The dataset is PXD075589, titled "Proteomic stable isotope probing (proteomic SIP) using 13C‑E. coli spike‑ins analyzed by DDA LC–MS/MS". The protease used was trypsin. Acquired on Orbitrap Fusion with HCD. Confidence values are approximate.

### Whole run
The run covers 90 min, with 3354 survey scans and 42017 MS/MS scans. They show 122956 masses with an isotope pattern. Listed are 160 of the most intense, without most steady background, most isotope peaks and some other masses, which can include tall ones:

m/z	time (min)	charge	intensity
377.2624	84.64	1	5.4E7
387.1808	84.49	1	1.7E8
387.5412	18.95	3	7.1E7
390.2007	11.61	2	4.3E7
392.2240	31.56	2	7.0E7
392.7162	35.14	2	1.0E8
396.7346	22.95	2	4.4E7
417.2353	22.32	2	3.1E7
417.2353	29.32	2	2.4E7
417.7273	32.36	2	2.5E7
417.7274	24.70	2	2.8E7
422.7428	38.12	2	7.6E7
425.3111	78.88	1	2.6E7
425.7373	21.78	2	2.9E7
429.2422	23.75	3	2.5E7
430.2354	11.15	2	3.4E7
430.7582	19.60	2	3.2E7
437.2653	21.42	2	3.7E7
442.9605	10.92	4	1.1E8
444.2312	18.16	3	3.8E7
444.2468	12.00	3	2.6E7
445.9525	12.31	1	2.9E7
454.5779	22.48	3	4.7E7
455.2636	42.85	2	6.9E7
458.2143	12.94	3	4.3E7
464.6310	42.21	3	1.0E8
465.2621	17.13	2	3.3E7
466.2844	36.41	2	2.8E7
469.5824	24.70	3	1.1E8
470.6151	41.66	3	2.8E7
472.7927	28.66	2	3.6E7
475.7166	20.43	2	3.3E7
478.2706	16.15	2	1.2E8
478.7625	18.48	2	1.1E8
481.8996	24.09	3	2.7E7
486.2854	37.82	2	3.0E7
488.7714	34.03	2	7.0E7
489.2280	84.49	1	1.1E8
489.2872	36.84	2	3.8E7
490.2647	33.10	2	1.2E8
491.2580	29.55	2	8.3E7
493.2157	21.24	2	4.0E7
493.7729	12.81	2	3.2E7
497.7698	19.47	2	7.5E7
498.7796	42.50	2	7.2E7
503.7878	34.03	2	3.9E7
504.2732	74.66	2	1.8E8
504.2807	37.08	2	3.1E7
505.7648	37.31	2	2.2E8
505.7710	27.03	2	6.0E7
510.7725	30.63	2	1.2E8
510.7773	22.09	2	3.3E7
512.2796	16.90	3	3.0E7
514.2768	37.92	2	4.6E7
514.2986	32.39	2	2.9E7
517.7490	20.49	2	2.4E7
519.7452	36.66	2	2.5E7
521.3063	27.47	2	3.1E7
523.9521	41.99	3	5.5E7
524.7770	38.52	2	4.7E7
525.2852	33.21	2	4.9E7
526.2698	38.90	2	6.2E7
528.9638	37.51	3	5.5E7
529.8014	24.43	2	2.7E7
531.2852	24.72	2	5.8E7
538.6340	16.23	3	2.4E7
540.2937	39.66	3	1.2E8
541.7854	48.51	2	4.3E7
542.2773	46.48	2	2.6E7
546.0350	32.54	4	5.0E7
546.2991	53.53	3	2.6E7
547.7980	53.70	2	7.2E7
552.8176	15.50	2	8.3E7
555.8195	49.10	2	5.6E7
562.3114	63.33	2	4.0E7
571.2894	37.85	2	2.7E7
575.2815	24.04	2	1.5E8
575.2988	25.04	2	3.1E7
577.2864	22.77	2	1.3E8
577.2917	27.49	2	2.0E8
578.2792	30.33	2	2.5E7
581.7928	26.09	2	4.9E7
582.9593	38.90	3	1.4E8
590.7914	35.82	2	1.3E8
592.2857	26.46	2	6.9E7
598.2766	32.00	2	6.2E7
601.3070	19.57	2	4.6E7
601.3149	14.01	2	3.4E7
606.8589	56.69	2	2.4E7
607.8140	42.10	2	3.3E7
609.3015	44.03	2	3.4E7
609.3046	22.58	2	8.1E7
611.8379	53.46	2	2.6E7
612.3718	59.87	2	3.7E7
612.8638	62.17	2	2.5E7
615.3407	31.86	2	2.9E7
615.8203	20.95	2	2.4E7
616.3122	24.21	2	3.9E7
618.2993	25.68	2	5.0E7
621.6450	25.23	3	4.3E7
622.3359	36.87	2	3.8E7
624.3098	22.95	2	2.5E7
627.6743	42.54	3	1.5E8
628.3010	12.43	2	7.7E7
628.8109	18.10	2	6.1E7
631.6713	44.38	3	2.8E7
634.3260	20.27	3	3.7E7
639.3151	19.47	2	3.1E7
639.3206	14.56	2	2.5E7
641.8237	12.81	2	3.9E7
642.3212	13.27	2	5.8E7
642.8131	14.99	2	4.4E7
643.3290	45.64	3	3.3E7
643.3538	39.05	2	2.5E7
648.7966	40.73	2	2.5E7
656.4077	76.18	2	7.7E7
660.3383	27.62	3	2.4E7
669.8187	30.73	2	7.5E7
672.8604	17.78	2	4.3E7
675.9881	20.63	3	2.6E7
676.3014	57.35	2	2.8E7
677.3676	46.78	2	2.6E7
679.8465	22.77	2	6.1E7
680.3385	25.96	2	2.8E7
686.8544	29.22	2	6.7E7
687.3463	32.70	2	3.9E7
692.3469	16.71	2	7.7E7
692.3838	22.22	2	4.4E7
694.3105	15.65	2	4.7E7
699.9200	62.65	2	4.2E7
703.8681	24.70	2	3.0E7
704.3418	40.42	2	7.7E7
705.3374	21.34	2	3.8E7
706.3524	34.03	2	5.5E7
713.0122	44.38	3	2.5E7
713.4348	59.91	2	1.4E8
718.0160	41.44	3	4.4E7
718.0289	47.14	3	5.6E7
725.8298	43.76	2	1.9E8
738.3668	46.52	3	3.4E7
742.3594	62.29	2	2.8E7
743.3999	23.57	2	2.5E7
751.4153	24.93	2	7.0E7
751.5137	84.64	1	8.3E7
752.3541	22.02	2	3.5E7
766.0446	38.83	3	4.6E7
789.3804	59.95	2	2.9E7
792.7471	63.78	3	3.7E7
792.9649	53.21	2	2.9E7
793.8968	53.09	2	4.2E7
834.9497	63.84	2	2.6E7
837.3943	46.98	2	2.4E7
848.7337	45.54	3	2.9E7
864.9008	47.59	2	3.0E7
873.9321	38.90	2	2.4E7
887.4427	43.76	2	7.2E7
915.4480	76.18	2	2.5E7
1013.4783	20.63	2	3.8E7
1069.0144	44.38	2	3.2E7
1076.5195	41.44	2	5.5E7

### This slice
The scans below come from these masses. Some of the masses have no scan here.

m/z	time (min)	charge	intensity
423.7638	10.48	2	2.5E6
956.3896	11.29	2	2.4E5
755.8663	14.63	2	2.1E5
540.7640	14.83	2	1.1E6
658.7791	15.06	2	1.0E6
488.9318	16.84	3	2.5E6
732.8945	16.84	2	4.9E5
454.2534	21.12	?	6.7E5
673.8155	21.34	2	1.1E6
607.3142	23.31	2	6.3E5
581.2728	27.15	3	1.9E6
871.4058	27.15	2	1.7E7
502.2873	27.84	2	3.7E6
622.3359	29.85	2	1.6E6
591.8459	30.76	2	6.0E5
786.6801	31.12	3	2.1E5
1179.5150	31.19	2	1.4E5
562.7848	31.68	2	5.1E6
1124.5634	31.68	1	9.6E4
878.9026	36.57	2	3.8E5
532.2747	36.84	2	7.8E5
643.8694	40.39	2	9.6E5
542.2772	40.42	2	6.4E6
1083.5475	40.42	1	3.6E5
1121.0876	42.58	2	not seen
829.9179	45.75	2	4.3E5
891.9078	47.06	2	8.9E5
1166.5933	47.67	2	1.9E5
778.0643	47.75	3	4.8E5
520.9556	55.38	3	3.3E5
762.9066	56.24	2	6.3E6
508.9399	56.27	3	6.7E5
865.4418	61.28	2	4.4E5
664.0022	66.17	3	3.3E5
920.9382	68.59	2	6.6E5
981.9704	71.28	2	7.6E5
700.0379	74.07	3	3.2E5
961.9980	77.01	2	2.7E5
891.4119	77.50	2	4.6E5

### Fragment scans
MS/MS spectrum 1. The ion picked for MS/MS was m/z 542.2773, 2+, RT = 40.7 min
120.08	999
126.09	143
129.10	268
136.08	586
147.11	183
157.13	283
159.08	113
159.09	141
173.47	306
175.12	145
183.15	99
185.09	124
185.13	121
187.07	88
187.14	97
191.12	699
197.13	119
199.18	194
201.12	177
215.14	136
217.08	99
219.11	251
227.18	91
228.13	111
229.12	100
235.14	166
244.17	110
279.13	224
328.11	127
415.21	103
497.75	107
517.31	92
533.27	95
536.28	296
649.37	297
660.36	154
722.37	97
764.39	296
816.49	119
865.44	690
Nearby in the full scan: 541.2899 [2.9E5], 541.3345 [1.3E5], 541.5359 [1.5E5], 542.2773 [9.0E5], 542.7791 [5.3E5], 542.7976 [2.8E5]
Matches:
1. AFTDLTRPY, probability 0.99
Fragment matches: 120.08 [imm(F)], 191.12 [a2], 865.44 [y7], 136.08 [imm(Y)], 649.37 [y5], 764.39 [y6], 536.28 [y4], 219.11 [b2], 279.13 [y2], 201.12 [internal-DL-CO], 215.14 [internal-LT], 197.13 [internal-LT-H2O], 497.75 [y8-H2O++], 229.12 [internal-DL], 217.08 [internal-TD], 187.14 [internal-LT-CO], 533.27 [parent-H2O++]

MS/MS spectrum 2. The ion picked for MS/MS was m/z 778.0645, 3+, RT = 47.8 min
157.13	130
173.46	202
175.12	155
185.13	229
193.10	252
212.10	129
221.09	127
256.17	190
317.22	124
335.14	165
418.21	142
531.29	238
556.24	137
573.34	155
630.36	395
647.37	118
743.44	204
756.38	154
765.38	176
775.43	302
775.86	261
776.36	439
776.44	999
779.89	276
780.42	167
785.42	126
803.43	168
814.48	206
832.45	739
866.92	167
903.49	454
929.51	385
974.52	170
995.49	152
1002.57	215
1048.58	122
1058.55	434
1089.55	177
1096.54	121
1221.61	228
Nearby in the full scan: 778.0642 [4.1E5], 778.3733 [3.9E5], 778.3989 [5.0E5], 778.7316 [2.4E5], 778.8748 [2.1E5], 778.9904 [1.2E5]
Matches:
1. LAAFGLTEPNAGTDAAGQQTTAVK, probability 0.90
Fragment matches: 832.45 [y8], 903.49 [y9], 775.43 [y7], 185.13 [b2], 256.17 [b3], 1089.55 [y11], 765.38 [y16++], 974.52 [y10], 803.43 [b8], 573.34 [b6], 756.38 [y16-H2O++], 556.24 [internal-PNAGTD], 157.13 [a2], 785.42 [b8-H2O], 317.22 [y3], 647.37 [y6]

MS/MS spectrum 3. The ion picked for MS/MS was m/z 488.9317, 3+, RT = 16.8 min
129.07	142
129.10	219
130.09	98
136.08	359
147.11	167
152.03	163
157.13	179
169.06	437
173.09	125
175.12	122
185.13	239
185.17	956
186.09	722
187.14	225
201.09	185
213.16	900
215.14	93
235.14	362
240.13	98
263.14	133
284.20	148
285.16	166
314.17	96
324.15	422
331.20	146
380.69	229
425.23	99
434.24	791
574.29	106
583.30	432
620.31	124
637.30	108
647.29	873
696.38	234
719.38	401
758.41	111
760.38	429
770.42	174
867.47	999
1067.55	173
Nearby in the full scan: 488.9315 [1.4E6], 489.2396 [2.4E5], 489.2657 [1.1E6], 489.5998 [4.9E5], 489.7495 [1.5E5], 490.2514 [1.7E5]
Matches:
1. GQVLAEPGSIQTHK, probability 0.90
Fragment matches: 867.47 [y8], 434.24 [y8++], 186.09 [b2], 169.06 [b2-NH3], 129.10 [y1-H2O], 770.42 [y7], 1067.55 [y10], 147.11 [y1], 285.16 [b3], 284.20 [internal-VLA], 425.23 [y8-H2O++], 130.09 [y1-NH3], 314.17 [internal-LAE]

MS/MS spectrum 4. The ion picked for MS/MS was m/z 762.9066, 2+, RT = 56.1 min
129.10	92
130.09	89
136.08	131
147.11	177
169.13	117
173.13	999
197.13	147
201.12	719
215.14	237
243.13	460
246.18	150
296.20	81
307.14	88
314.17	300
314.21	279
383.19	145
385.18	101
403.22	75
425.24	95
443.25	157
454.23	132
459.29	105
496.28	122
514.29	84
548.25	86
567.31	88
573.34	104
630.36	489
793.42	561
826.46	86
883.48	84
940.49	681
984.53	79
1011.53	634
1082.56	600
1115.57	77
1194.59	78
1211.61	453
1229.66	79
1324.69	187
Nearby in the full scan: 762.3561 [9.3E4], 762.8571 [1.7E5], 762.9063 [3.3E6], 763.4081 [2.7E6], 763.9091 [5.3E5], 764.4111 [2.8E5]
Matches:
1. SIIEAAFYGNNVVK, probability 0.99
Fragment matches: 173.13 [a2], 201.12 [b2], 940.49 [y8], 1011.53 [y9], 1082.56 [y10], 793.42 [y7], 630.36 [y6], 243.13 [internal-IE], 1211.61 [y11], 314.17 [internal-IEA], 314.21 [b3], 215.14 [internal-IE-CO], 1324.69 [y12], 147.11 [y1], 443.25 [b4], 246.18 [y2], 136.08 [imm(Y)], 496.28 [b5-H2O], 459.29 [y4], 573.34 [y5], 385.18 [internal-GNNV], 425.24 [b4-H2O], 129.10 [y1-H2O], 130.09 [y1-NH3], 567.31 [b6-H2O], 514.29 [b5], 296.20 [b3-H2O], 1194.59 [y11-NH3]

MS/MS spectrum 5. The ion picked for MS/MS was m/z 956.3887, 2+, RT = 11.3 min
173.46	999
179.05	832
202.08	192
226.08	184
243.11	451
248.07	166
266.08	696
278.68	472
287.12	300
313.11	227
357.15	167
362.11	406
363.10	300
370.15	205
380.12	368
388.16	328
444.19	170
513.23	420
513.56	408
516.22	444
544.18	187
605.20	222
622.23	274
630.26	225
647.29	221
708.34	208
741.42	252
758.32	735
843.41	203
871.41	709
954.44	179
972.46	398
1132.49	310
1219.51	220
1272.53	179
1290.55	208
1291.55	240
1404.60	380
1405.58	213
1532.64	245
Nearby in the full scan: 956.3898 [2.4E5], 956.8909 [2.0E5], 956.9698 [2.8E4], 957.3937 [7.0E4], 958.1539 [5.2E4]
Matches:
1. YSHQGGQITC(+57.02)SANQNSC(+57.02), probability 0.99
Fragment matches: 179.05 [y1], 758.32 [b7], 871.41 [b8], 266.08 [y2], 243.11 [internal-NQ], 516.22 [b4], 362.11 [y3-H2O], 972.46 [b9], 1404.60 [b13], 380.12 [y3], 388.16 [b3], 1132.49 [b10], 363.10 [y3-NH3], 622.23 [y5], 1532.64 [b14], 1291.55 [b12 isotope], 630.26 [b6], 605.20 [y5-NH3], 1219.51 [b11], 1290.55 [b12], 370.15 [b3-H2O], 843.41 [a8], 202.08 [internal-NS], 954.44 [b9-H2O], 1272.53 [b12-H2O], 444.19 [internal-NQNS], 357.15 [internal-NQN], 248.07 [y2-H2O]

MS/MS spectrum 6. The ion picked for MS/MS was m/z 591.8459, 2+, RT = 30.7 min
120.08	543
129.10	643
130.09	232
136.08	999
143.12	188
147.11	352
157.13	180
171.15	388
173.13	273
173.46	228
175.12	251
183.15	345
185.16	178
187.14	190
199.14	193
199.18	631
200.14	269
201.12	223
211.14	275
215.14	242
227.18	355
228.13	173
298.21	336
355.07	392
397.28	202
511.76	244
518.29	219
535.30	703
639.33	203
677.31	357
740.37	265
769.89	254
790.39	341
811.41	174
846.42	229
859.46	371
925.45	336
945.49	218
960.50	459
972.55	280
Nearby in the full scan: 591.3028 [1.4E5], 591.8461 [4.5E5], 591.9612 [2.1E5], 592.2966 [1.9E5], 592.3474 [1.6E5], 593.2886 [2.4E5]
Matches:
1. LPLNQVGSLNK, probability 0.99
Fragment matches: 535.30 [y10++], 129.10 [y1-H2O], 859.46 [y8], 147.11 [y1], 183.15 [a2], 972.55 [y9], 211.14 [b2], 130.09 [y1-NH3], 518.29 [y5]

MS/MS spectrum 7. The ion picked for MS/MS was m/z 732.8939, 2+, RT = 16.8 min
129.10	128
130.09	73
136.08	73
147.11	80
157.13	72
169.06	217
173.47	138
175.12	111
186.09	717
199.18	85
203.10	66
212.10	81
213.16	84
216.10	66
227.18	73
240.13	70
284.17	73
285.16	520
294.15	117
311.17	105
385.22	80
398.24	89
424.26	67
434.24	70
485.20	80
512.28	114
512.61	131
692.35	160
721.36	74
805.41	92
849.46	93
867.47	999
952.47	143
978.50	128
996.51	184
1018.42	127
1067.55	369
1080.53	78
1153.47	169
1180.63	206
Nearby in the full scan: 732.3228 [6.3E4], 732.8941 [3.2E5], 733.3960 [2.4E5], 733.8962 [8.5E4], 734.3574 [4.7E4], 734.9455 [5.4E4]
The same neutral mass as scan 3, at another charge and at about the same time. Shared peaks include scan 3's b2, b3, y1, y8, y8++ and y10.
Matches:
1. GQVLAEPGSIQTHK, probability 0.99
Fragment matches: 867.47 [y8], 186.09 [b2], 285.16 [b3], 1067.55 [y10], 169.06 [b2-NH3], 1180.63 [y11], 996.51 [y9], 129.10 [y1-H2O], 978.50 [y9-H2O], 849.46 [y8-H2O], 398.24 [b4], 213.16 [internal-VL], 385.22 [y3], 147.11 [y1], 284.17 [y2], 130.09 [y1-NH3], 434.24 [y8++]

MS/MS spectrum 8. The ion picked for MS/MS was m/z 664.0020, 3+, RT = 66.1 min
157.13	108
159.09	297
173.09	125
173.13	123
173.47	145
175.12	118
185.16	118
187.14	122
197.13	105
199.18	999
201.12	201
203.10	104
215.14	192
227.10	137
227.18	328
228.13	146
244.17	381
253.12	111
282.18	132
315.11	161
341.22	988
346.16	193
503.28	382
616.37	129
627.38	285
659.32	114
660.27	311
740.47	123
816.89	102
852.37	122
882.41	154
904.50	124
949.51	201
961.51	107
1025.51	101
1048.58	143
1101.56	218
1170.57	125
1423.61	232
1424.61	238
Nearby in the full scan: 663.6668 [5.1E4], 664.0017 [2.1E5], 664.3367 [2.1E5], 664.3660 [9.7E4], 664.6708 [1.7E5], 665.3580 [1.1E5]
Matches:
1. LIMDSLFSQC(+57.02)HAFVPPK, probability 0.90
Fragment matches: 199.18 [a2], 341.22 [y3], 244.17 [y2], 227.18 [b2], 882.41 [y15++], 1170.57 [y10], 659.32 [y11++], 816.89 [y14++]

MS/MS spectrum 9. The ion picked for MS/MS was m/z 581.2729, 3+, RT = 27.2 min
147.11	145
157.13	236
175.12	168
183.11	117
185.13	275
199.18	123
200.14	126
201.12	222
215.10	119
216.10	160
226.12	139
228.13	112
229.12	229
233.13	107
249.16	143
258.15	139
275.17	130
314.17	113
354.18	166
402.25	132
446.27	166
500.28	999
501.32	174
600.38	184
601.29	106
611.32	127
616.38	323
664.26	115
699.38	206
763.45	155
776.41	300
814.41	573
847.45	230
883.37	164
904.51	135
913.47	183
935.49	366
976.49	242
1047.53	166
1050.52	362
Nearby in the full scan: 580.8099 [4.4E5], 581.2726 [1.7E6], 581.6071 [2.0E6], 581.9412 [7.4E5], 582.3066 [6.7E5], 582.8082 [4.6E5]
Matches:
1. SQSESYFVDAQPQQK, probability 0.99
Fragment matches: 500.28 [y4], 814.41 [y7], 699.38 [y6], 913.47 [y8], 354.18 [internal-QPQ], 216.10 [b2], 147.11 [y1], 258.15 [y2-NH3], 275.17 [y2], 611.32 [y5-NH3], 664.26 [b6-H2O]

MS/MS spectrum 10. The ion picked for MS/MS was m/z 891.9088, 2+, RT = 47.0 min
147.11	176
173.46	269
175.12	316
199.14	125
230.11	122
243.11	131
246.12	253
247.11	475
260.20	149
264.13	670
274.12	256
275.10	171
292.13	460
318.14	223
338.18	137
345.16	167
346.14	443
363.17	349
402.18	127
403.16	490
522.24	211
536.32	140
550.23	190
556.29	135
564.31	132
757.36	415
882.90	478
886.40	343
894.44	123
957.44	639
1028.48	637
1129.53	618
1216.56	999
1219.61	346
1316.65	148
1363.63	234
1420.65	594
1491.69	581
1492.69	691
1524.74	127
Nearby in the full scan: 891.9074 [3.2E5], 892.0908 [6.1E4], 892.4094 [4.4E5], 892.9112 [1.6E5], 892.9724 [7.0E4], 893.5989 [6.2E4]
Matches:
1. QYAGFSTAAESNAFYR, probability 0.99
Fragment matches: 1216.56 [y11], 1492.69 [y14 isotope], 264.13 [a2], 957.44 [y8], 1028.48 [y9], 1129.53 [y10], 1420.65 [y13], 1491.69 [y14], 403.16 [b4-NH3], 882.90 [parent-H2O++], 292.13 [b2], 346.14 [b3-NH3], 757.36 [y6], 363.17 [b3], 886.40 [y7], 175.12 [y1], 274.12 [b2-H2O], 1363.63 [y12], 550.23 [b5-NH3], 275.10 [b2-NH3], 345.16 [b3-H2O], 338.18 [y2], 556.29 [y4], 402.18 [b4-H2O]

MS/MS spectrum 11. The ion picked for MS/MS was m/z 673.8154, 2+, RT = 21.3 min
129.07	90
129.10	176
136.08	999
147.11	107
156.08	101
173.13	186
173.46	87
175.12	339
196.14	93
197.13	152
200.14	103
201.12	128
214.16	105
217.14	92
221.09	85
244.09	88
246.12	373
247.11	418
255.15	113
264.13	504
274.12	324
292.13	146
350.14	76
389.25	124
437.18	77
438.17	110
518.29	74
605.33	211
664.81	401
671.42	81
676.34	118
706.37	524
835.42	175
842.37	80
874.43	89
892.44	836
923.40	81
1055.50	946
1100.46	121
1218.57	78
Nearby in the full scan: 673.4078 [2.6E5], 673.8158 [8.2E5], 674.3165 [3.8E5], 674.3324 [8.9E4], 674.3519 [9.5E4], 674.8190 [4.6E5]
Matches:
1. QYYGETSETLR, probability 0.99
Fragment matches: 136.08 [imm(Y)], 1055.50 [y9], 892.44 [y8], 706.37 [y6], 264.13 [a2], 664.81 [parent-H2O++], 175.12 [y1], 274.12 [b2-H2O], 605.33 [y5], 835.42 [y7], 292.13 [b2], 389.25 [y3], 438.17 [b3-NH3], 874.43 [y8-H2O], 221.09 [internal-YG], 1218.57 [y10], 437.18 [b3-H2O], 350.14 [internal-YGE], 518.29 [y4]

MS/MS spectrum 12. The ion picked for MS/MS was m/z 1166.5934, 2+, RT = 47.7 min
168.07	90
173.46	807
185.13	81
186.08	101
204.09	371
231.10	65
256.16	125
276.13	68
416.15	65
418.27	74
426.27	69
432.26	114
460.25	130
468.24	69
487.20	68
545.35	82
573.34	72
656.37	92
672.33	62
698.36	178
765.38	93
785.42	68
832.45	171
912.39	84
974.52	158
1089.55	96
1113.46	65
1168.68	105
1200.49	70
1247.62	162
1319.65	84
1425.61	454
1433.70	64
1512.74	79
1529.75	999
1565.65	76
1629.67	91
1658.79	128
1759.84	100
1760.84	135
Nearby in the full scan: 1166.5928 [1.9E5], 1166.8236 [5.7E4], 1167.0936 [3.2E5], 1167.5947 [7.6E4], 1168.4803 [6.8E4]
The same neutral mass as scan 2, in a different charge state and at about the same time. Recurring here: that scan's b2, b3, b6, y8, y10, y11 and y16++.
Matches:
1. LAAFGLTEPNAGTDAAGQQTTAVK, probability 0.90
Fragment matches: 1529.75 [y16], 832.45 [y8], 1247.62 [y13], 974.52 [y10], 1760.84 [y18 isotope], 460.25 [b5], 1658.79 [y17], 256.16 [b3], 432.26 [a5], 1759.84 [y18], 1089.55 [y11], 765.38 [y16++], 656.37 [b7-H2O], 545.35 [a6], 185.13 [b2], 418.27 [y4], 573.34 [b6], 785.42 [b8-H2O], 276.13 [internal-AFG], 231.10 [internal-TE]

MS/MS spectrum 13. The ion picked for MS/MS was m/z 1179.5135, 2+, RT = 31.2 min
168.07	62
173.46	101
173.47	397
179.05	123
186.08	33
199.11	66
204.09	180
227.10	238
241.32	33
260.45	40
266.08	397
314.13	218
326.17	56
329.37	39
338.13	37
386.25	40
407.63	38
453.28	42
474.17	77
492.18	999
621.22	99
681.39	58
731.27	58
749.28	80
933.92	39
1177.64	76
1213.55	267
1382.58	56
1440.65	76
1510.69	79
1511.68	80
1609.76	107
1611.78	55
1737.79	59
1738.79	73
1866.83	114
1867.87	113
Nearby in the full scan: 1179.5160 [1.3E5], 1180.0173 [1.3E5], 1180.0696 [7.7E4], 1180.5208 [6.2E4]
Matches:
1. INKPEVQC(+57.02)EDPEAVQEPESC(+57.02), probability 0.90
Fragment matches: 492.18 [y4], 266.08 [y2], 1213.55 [b10], 227.10 [internal-PE], 314.13 [internal-PES], 179.05 [y1], 1609.76 [b14], 621.22 [y5], 1511.68 [b13 isotope], 749.28 [y6], 1510.69 [b13], 474.17 [y4-H2O], 1738.79 [b15 isotope], 199.11 [internal-PE-CO], 1737.79 [b15], 681.39 [b6], 731.27 [y6-H2O], 326.17 [internal-PEV], 453.28 [b4]

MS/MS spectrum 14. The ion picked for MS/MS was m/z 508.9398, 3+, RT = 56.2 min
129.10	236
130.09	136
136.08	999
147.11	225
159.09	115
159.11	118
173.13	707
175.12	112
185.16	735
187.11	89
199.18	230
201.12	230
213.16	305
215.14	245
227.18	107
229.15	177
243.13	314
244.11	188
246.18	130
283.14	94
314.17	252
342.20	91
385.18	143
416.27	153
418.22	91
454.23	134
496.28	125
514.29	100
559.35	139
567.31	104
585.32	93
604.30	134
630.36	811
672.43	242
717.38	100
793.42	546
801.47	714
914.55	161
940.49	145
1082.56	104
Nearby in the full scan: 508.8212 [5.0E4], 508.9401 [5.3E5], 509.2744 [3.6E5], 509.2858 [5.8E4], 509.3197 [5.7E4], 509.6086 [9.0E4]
Same neutral mass as scan 4, at another charge and at about the same time. Shared peaks include scan 4's b2, b5, y1, y2, y6, y7, y8 and y10.
Matches:
1. SIIEAAFYGNNVVK, probability 0.99
Fragment matches: 136.08 [imm(Y)], 630.36 [y6], 173.13 [y3++], 793.42 [y7], 243.13 [internal-IE], 314.17 [internal-IEA], 215.14 [internal-IE-CO], 129.10 [y1-H2O], 199.18 [internal-II-CO], 201.12 [b2], 147.11 [y1], 229.15 [y2-NH3], 940.49 [y8], 385.18 [internal-GNNV], 130.09 [y1-NH3], 246.18 [y2], 496.28 [b5-H2O], 227.18 [internal-II], 567.31 [b6-H2O], 1082.56 [y10], 514.29 [b5], 585.32 [b6]

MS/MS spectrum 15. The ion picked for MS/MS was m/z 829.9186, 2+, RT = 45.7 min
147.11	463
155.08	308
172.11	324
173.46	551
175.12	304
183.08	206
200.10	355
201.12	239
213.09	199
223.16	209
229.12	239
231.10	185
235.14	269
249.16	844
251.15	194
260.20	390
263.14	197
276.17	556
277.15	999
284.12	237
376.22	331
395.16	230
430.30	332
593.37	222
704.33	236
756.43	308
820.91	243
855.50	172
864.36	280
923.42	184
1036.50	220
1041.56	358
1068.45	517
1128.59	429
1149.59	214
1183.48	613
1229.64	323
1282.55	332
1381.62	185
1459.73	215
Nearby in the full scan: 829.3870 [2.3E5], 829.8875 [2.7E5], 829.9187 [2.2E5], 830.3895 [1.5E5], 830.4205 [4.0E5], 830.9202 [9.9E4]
Matches:
1. QATETSGEVYYGILK, probability 0.99
Fragment matches: 147.11 [y1], 1128.59 [y10], 260.20 [y2], 1041.56 [y9], 200.10 [b2], 430.30 [y4], 172.11 [a2], 1229.64 [y11], 756.43 [y6], 820.91 [parent-H2O++], 284.12 [b3-NH3], 593.37 [y5], 1459.73 [y13], 183.08 [b2-NH3], 1381.62 [b13-H2O], 855.50 [y7]

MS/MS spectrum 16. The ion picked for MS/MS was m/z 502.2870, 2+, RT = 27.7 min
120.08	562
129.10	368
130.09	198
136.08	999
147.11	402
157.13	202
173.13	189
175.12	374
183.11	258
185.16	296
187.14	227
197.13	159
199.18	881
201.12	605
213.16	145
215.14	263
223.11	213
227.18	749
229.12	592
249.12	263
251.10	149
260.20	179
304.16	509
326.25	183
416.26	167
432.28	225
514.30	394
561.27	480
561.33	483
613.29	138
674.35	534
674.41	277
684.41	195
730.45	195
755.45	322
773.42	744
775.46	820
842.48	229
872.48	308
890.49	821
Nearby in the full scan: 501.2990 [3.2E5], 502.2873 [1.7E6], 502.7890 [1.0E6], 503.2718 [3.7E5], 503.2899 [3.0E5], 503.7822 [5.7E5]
Matches:
1. IDTIETAIK, probability 0.99
Fragment matches: 890.49 [y8], 775.46 [y7], 201.12 [a2], 229.12 [b2], 561.33 [y5], 147.11 [y1], 129.10 [y1-H2O], 872.48 [y8-H2O], 674.41 [y6], 432.28 [y4], 130.09 [y1-NH3], 260.20 [y2]

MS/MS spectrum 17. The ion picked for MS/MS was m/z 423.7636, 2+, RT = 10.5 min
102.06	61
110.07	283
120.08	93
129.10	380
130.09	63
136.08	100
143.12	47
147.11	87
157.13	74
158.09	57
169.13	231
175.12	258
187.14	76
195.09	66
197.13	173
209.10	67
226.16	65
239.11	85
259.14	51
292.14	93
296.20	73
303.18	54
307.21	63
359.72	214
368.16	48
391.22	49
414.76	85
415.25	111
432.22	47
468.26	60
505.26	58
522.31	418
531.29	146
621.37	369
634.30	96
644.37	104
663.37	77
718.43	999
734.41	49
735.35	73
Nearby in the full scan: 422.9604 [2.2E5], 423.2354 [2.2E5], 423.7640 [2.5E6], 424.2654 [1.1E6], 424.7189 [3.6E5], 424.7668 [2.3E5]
Matches:
1. KPVVFTR, probability 0.95
Fragment matches: 718.43 [y6], 522.31 [y4], 621.37 [y5], 175.12 [y1], 169.13 [internal-PV-CO], 359.72 [y6++], 197.13 [internal-PV], 415.25 [parent-NH3++], 120.08 [imm(F)], 414.76 [parent-H2O++], 296.20 [internal-PVV], 226.16 [b2], 307.21 [b3-H2O], 158.09 [y1-NH3], 259.14 [y2-NH3]

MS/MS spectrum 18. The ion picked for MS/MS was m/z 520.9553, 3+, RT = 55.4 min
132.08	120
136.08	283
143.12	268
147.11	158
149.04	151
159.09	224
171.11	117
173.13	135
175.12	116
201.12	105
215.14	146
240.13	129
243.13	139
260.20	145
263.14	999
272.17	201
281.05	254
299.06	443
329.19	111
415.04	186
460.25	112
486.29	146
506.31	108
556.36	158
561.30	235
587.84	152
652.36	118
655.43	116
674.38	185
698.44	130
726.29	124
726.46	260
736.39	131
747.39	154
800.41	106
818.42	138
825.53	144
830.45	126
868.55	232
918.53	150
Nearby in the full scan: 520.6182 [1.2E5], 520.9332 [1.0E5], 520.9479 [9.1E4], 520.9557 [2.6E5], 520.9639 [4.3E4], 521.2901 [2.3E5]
Matches:
1. GSLEYWVAVVKPGR, probability 0.99
Fragment matches: 136.08 [imm(Y)], 726.46 [y7], 159.09 [imm(W)], 556.36 [y5], 587.84 [y10++], 825.53 [y8], 240.13 [b3-H2O], 652.36 [y11++], 655.43 [y6], 175.12 [y1], 329.19 [y3], 506.31 [y9++]

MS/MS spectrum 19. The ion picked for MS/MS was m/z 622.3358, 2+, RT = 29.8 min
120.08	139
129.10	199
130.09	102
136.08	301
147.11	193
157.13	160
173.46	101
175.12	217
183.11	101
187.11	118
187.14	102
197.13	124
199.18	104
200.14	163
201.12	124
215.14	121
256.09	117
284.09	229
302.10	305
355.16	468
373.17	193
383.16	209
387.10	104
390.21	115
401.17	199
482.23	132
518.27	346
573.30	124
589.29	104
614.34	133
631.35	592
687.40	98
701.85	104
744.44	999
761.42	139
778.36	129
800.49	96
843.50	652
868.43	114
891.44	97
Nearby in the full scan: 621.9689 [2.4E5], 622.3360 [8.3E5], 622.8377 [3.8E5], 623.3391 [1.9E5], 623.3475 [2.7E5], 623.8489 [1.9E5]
Matches:
1. EGDVVLLQNTR, probability 0.99
Fragment matches: 744.44 [y6], 843.50 [y7], 631.35 [y5], 518.27 [y4], 302.10 [b3], 284.09 [b3-H2O], 175.12 [y1], 383.16 [b4-H2O], 401.17 [b4], 373.17 [a4], 482.23 [b5-H2O], 390.21 [y3]

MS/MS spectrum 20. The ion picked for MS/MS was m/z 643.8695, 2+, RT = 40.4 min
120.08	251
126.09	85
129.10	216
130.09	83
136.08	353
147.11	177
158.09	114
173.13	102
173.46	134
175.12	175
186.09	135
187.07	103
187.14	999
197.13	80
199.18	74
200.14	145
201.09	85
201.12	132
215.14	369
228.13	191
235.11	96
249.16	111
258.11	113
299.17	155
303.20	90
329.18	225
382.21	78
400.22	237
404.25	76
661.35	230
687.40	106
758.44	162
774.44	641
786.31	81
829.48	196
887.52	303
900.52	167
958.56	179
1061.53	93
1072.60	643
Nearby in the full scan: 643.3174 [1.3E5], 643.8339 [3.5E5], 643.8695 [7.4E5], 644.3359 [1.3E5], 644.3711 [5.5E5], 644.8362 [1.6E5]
Matches:
1. TINAIIEQTGVK, probability 0.99
Fragment matches: 187.14 [a2], 1072.60 [y10], 774.44 [y7], 215.14 [b2], 887.52 [y8], 400.22 [b4], 661.35 [y6], 329.18 [b3], 129.10 [y1-H2O], 228.13 [internal-IN], 958.56 [y9], 147.11 [y1], 299.17 [internal-INA], 200.14 [internal-IN-CO], 186.09 [internal-NA], 158.09 [internal-NA-CO], 258.11 [internal-EQ], 303.20 [y3], 130.09 [y1-NH3], 197.13 [b2-H2O], 382.21 [b4-H2O], 404.25 [y4]

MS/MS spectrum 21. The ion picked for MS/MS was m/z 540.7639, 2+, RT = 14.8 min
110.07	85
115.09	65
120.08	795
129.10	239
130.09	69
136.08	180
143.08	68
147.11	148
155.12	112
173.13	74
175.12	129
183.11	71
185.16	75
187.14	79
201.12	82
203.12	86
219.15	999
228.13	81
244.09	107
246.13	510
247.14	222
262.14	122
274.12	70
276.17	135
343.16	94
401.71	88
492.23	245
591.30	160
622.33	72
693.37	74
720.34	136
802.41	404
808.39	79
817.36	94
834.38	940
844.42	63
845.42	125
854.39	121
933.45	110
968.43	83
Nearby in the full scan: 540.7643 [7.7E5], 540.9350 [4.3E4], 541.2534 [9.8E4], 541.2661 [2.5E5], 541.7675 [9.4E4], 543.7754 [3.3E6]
Matches:
1. FVNEVTEDK, probability 0.99
Fragment matches: 219.15 [a2], 834.38 [y7], 120.08 [imm(F)], 492.23 [y4], 129.10 [y1-H2O], 247.14 [b2], 591.30 [y5], 147.11 [y1], 720.34 [y6], 262.14 [y2], 933.45 [y8], 244.09 [internal-NE], 343.16 [internal-VNE], 817.36 [y7-NH3], 201.12 [internal-VT], 173.13 [internal-VT-CO], 183.11 [internal-VT-H2O], 130.09 [y1-NH3]

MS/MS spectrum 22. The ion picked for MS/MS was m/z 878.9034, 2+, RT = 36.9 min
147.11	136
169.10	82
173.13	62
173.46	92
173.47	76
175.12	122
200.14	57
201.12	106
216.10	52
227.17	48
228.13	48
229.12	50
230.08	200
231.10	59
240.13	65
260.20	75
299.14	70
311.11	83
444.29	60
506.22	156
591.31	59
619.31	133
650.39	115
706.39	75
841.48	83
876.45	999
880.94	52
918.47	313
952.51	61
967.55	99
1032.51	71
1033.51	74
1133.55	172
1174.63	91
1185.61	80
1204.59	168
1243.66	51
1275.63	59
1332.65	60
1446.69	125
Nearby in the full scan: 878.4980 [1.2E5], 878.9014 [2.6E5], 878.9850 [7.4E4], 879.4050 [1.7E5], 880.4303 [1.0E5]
Matches:
1. YM(+15.99)NGAATNPDFDVVAR, probability 0.99
Fragment matches: 918.47 [y8], 1133.55 [y10], 1204.59 [y11], 1446.69 [y14], 175.12 [y1], 311.11 [b2], 706.39 [y6], 1033.51 [y9 isotope], 1032.51 [y9], 444.29 [y4], 1332.65 [y13], 1275.63 [y12]

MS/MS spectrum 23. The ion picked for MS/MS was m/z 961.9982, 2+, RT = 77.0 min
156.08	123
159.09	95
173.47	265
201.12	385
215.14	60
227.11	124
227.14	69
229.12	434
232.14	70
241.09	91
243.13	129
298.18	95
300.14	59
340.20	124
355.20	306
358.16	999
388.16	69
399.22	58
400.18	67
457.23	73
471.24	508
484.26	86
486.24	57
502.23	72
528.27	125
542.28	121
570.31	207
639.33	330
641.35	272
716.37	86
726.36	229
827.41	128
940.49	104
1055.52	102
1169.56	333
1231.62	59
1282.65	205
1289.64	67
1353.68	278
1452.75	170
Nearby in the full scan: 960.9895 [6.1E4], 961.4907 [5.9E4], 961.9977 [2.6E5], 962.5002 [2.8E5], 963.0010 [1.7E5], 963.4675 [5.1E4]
Matches:
1. NGSFLLNTIWEGEELAK isolated at M+2, probability 0.60
Fragment matches: 201.12 [y2-NH3], 159.09 [imm(W)], 241.09 [b3-H2O], 502.23 [b5-NH3], 388.16 [b4-H2O], 1289.64 [y11]

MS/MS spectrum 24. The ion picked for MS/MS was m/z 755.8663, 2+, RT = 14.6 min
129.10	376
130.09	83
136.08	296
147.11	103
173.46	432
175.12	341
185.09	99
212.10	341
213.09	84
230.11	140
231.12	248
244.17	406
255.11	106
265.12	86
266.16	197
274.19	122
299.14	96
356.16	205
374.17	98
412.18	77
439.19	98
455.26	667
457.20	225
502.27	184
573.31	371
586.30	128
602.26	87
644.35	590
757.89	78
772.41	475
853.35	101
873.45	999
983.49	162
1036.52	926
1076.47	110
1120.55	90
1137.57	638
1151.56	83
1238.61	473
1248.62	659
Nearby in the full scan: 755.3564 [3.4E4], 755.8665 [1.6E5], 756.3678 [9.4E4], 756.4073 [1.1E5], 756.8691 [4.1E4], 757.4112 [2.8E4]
Matches:
1. GSQTTYTQAANNVR, probability 0.99
Fragment matches: 873.45 [y8], 1036.52 [y9], 1137.57 [y10], 644.35 [y6], 772.41 [y7], 1238.61 [y11], 573.31 [y5], 175.12 [y1], 212.10 [internal-QT-H2O], 136.08 [imm(Y)], 457.20 [b5-H2O], 356.16 [b4-H2O], 502.27 [y4], 230.11 [internal-QT], 274.19 [y2], 255.11 [b3-H2O], 374.17 [b4], 1120.55 [y10-NH3], 265.12 [internal-TY]

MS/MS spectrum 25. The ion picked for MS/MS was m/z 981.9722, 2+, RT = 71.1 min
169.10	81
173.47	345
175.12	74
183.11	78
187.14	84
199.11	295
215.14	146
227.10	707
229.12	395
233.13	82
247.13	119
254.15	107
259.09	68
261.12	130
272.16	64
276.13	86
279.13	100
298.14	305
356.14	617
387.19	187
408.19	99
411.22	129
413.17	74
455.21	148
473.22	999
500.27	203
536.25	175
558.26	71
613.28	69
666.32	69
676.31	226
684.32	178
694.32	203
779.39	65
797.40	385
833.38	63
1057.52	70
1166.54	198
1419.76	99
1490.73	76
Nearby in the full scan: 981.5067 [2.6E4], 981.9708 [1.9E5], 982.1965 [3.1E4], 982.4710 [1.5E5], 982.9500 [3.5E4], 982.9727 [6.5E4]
Matches:
1. ITGLDPAEPYFQGTPEEV, probability 0.90
Fragment matches: 473.22 [y4], 227.10 [internal-EP], 356.14 [internal-PEE], 229.12 [y2-H2O], 797.40 [b8], 298.14 [internal-PAE], 199.11 [internal-TP], 500.27 [b5], 694.32 [internal-PYFQGT], 1166.54 [y10], 387.19 [internal-TGLD], 536.25 [internal-PYFQ], 455.21 [y4-H2O], 215.14 [b2], 261.12 [internal-PY], 247.13 [y2], 254.15 [b3-H2O], 408.19 [internal-PYF], 276.13 [internal-FQ], 187.14 [a2], 233.13 [internal-PY-CO], 169.10 [internal-PA], 1490.73 [b14], 413.17 [internal-DPAE], 558.26 [internal-PAEPY], 1057.52 [b10], 613.28 [y6-H2O], 259.09 [internal-EE], 779.39 [b8-H2O], 272.16 [b3]

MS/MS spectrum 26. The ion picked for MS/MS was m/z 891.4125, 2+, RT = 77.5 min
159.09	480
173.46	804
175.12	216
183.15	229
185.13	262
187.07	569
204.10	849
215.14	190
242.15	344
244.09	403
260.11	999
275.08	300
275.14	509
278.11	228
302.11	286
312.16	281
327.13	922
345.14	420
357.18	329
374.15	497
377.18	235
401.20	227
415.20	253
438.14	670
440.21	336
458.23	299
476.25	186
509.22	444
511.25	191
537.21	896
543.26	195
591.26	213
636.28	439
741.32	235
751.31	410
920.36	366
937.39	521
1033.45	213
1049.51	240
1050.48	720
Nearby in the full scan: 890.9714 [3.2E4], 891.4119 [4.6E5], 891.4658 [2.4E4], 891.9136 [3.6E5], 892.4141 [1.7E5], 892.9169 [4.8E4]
Matches:
1. VC(+57.02)NYVDWIQDTIAAN, probability 0.99
Fragment matches: 260.11 [b2], 327.13 [internal-QDT-H2O], 537.21 [b4], 204.10 [y2], 1050.48 [b8], 438.14 [internal-C(+57.02)NY], 187.07 [y2-NH3], 937.39 [b7], 275.14 [y3], 374.15 [b3], 159.09 [imm(W)], 509.22 [a4], 636.28 [b5], 345.14 [internal-QDT], 751.31 [b6], 244.09 [internal-QD], 920.36 [b7-NH3], 242.15 [internal-IQ], 357.18 [internal-IQD], 275.08 [internal-C(+57.02)N], 458.23 [internal-IQDT], 302.11 [internal-DW], 185.13 [internal-IA], 415.20 [internal-DWI], 377.18 [internal-NYV], 278.11 [internal-NY], 401.20 [internal-DTIA], 1033.45 [b8-NH3], 543.26 [internal-DWIQ], 215.14 [internal-TI]

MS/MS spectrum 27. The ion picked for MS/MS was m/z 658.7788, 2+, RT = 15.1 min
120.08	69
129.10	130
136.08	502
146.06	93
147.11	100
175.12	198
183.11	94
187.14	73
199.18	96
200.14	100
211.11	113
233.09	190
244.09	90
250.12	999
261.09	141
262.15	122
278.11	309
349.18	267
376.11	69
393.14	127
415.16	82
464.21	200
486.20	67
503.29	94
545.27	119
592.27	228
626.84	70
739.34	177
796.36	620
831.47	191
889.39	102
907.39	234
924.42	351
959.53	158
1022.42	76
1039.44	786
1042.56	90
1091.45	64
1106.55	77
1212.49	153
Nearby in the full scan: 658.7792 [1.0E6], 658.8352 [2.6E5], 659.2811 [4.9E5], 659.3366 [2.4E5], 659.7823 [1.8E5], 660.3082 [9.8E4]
Matches:
1. NYDQGFQDSSR, probability 0.99
Fragment matches: 250.12 [a2], 1039.44 [y9], 796.36 [y7], 136.08 [imm(Y)], 924.42 [y8], 278.11 [b2], 349.18 [y3], 907.39 [y8-NH3], 592.27 [y5], 464.21 [y4], 175.12 [y1], 739.34 [y6], 261.09 [b2-NH3], 393.14 [b3], 262.15 [y2], 244.09 [internal-DQ], 1022.42 [y9-NH3], 376.11 [b3-NH3], 120.08 [imm(F)]

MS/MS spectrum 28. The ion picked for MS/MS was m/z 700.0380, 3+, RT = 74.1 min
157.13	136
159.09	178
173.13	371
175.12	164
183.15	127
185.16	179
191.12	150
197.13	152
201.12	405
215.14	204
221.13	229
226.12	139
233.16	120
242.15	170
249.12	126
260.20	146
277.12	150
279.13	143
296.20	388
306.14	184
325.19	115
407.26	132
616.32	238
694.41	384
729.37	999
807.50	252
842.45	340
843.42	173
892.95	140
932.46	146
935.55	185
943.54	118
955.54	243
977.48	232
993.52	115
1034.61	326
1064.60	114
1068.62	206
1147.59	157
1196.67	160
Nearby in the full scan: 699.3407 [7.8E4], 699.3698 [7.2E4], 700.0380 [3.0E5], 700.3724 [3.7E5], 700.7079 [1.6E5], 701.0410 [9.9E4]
Matches:
1. LSIVDMNEGALLLPHFNSK, probability 0.90
Fragment matches: 729.37 [y6], 201.12 [b2], 296.20 [b3-H2O], 173.13 [a2], 842.45 [y7], 955.54 [y8], 1068.62 [y9], 843.42 [y15++], 242.15 [internal-GAL], 1196.67 [y11], 892.95 [y16++]

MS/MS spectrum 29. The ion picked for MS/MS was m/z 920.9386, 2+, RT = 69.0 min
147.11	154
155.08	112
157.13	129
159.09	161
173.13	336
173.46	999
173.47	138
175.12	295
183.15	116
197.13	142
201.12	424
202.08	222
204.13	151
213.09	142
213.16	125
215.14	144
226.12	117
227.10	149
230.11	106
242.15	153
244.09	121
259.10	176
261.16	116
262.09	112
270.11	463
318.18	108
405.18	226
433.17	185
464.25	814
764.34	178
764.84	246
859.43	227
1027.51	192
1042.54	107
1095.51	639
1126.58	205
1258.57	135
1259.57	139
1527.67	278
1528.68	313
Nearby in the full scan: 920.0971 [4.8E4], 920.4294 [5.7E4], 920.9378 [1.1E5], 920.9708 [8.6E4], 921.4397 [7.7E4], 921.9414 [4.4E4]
Matches:
1. SLLPGDYPC(+57.02)YVTGWGR, probability 0.85
Fragment matches: 1095.51 [y9], 270.11 [internal-PGD], 201.12 [b2], 173.13 [a2], 1528.68 [y13 isotope], 175.12 [y1], 1527.67 [y13], 764.84 [y13++ isotope], 433.17 [internal-PGDY], 764.34 [y13++], 159.09 [imm(W)], 1259.57 [y10 isotope], 1258.57 [y10]

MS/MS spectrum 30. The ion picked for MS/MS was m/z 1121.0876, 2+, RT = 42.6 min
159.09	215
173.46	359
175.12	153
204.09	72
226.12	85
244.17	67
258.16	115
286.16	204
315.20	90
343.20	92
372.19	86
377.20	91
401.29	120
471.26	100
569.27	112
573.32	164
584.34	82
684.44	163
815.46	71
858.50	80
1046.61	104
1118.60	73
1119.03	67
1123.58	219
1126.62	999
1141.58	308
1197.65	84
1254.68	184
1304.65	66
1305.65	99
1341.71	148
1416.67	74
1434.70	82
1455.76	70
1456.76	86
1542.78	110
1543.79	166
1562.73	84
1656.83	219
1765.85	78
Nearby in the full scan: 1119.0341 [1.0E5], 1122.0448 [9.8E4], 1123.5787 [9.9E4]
Matches:
1. NSVAVLM(+15.99)KN(+0.98)LYSKNPNYIR, probability 0.30
2. NSVAVLM(+15.99)KNLYSKNPN(+0.98)YIR, probability 0.15
3. NSVAVLM(+15.99)KNLYSKN(+0.98)PNYIR, probability 0.15
4. TEDLWVEERFQAHVARVR, probability 0.10
Fragment matches under the best match: 175.12 [y1], 471.26 [b5], 372.19 [b4], 584.34 [b6]

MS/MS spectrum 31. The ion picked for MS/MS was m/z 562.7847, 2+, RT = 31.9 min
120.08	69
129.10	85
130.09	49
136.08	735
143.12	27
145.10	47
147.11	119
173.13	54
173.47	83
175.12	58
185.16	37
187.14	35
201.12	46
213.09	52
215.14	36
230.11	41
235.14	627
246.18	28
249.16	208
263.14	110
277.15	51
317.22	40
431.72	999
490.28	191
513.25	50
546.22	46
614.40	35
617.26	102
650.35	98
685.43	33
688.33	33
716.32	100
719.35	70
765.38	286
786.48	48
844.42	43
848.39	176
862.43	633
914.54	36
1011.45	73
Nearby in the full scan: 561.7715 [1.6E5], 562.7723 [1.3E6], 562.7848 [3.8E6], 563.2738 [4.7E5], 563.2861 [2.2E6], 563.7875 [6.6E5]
Matches:
1. VYPN(+0.98)GFEAVK, probability 0.99
Fragment matches: 431.72 [y8++], 136.08 [imm(Y)], 862.43 [y8], 235.14 [a2], 765.38 [y7], 147.11 [y1], 263.14 [b2], 617.26 [internal-PN(+0.98)GFEA], 650.35 [y6], 129.10 [y1-H2O], 120.08 [imm(F)], 213.09 [internal-PN(+0.98)], 513.25 [y9++], 130.09 [y1-NH3], 546.22 [internal-PN(+0.98)GFE], 844.42 [y8-H2O], 317.22 [y3], 246.18 [y2]

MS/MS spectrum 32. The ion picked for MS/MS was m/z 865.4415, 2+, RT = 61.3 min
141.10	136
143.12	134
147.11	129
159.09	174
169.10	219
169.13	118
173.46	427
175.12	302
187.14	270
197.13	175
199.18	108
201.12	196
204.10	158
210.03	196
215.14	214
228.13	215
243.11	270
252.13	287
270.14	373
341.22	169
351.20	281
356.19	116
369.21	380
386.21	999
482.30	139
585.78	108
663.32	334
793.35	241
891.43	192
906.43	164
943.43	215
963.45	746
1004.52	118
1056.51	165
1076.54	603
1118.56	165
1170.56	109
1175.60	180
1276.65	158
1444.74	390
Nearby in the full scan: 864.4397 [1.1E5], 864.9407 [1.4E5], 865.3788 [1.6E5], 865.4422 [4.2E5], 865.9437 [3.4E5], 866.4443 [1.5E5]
Matches:
1. DGIPATVIGIEYDPNR, probability 0.99
Fragment matches: 386.21 [y3], 963.45 [y8], 1076.54 [y9], 1444.74 [y13], 369.21 [internal-PATV], 270.14 [internal-PAT], 175.12 [y1], 252.13 [internal-PAT-H2O], 793.35 [y6], 1175.60 [y10], 906.43 [y7], 1276.65 [y11], 482.30 [internal-PATVI]

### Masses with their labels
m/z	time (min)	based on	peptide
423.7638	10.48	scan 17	KPVVFTR
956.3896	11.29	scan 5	YSHQGGQITC(+57.02)SANQNSC(+57.02)
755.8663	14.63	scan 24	GSQTTYTQAANNVR
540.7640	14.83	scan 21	FVNEVTEDK
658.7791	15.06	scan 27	NYDQGFQDSSR
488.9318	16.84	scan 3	GQVLAEPGSIQTHK
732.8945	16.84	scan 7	GQVLAEPGSIQTHK
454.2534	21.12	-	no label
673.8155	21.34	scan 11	QYYGETSETLR
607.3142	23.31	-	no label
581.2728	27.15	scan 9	SQSESYFVDAQPQQK
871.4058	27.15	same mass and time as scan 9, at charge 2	SQSESYFVDAQPQQK
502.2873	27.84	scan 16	IDTIETAIK
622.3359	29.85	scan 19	EGDVVLLQNTR
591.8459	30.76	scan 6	LPLNQVGSLNK
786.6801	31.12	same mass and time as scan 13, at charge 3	INKPEVQC(+57.02)EDPEAVQEPESC(+57.02)
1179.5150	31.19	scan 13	INKPEVQC(+57.02)EDPEAVQEPESC(+57.02)
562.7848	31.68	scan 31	VYPN(+0.98)GFEAVK
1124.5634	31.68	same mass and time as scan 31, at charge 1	VYPN(+0.98)GFEAVK
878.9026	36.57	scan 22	YM(+15.99)NGAATNPDFDVVAR
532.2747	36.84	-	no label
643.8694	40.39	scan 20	TINAIIEQTGVK
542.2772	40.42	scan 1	AFTDLTRPY
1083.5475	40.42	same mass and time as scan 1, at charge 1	AFTDLTRPY
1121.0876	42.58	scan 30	NSVAVLM(+15.99)KN(+0.98)LYSKNPNYIR (only a guess)
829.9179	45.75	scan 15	QATETSGEVYYGILK
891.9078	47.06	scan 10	QYAGFSTAAESNAFYR
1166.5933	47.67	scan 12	LAAFGLTEPNAGTDAAGQQTTAVK
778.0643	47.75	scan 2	LAAFGLTEPNAGTDAAGQQTTAVK
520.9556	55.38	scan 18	GSLEYWVAVVKPGR
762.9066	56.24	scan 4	SIIEAAFYGNNVVK
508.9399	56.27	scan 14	SIIEAAFYGNNVVK
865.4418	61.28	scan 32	DGIPATVIGIEYDPNR
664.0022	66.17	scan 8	LIMDSLFSQC(+57.02)HAFVPPK
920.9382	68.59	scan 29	SLLPGDYPC(+57.02)YVTGWGR
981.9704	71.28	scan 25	ITGLDPAEPYFQGTPEEV
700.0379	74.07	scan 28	LSIVDMNEGALLLPHFNSK
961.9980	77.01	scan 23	NGSFLLNTIWEGEELAK isolated at M+2 (uncertain)
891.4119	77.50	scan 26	VC(+57.02)NYVDWIQDTIAAN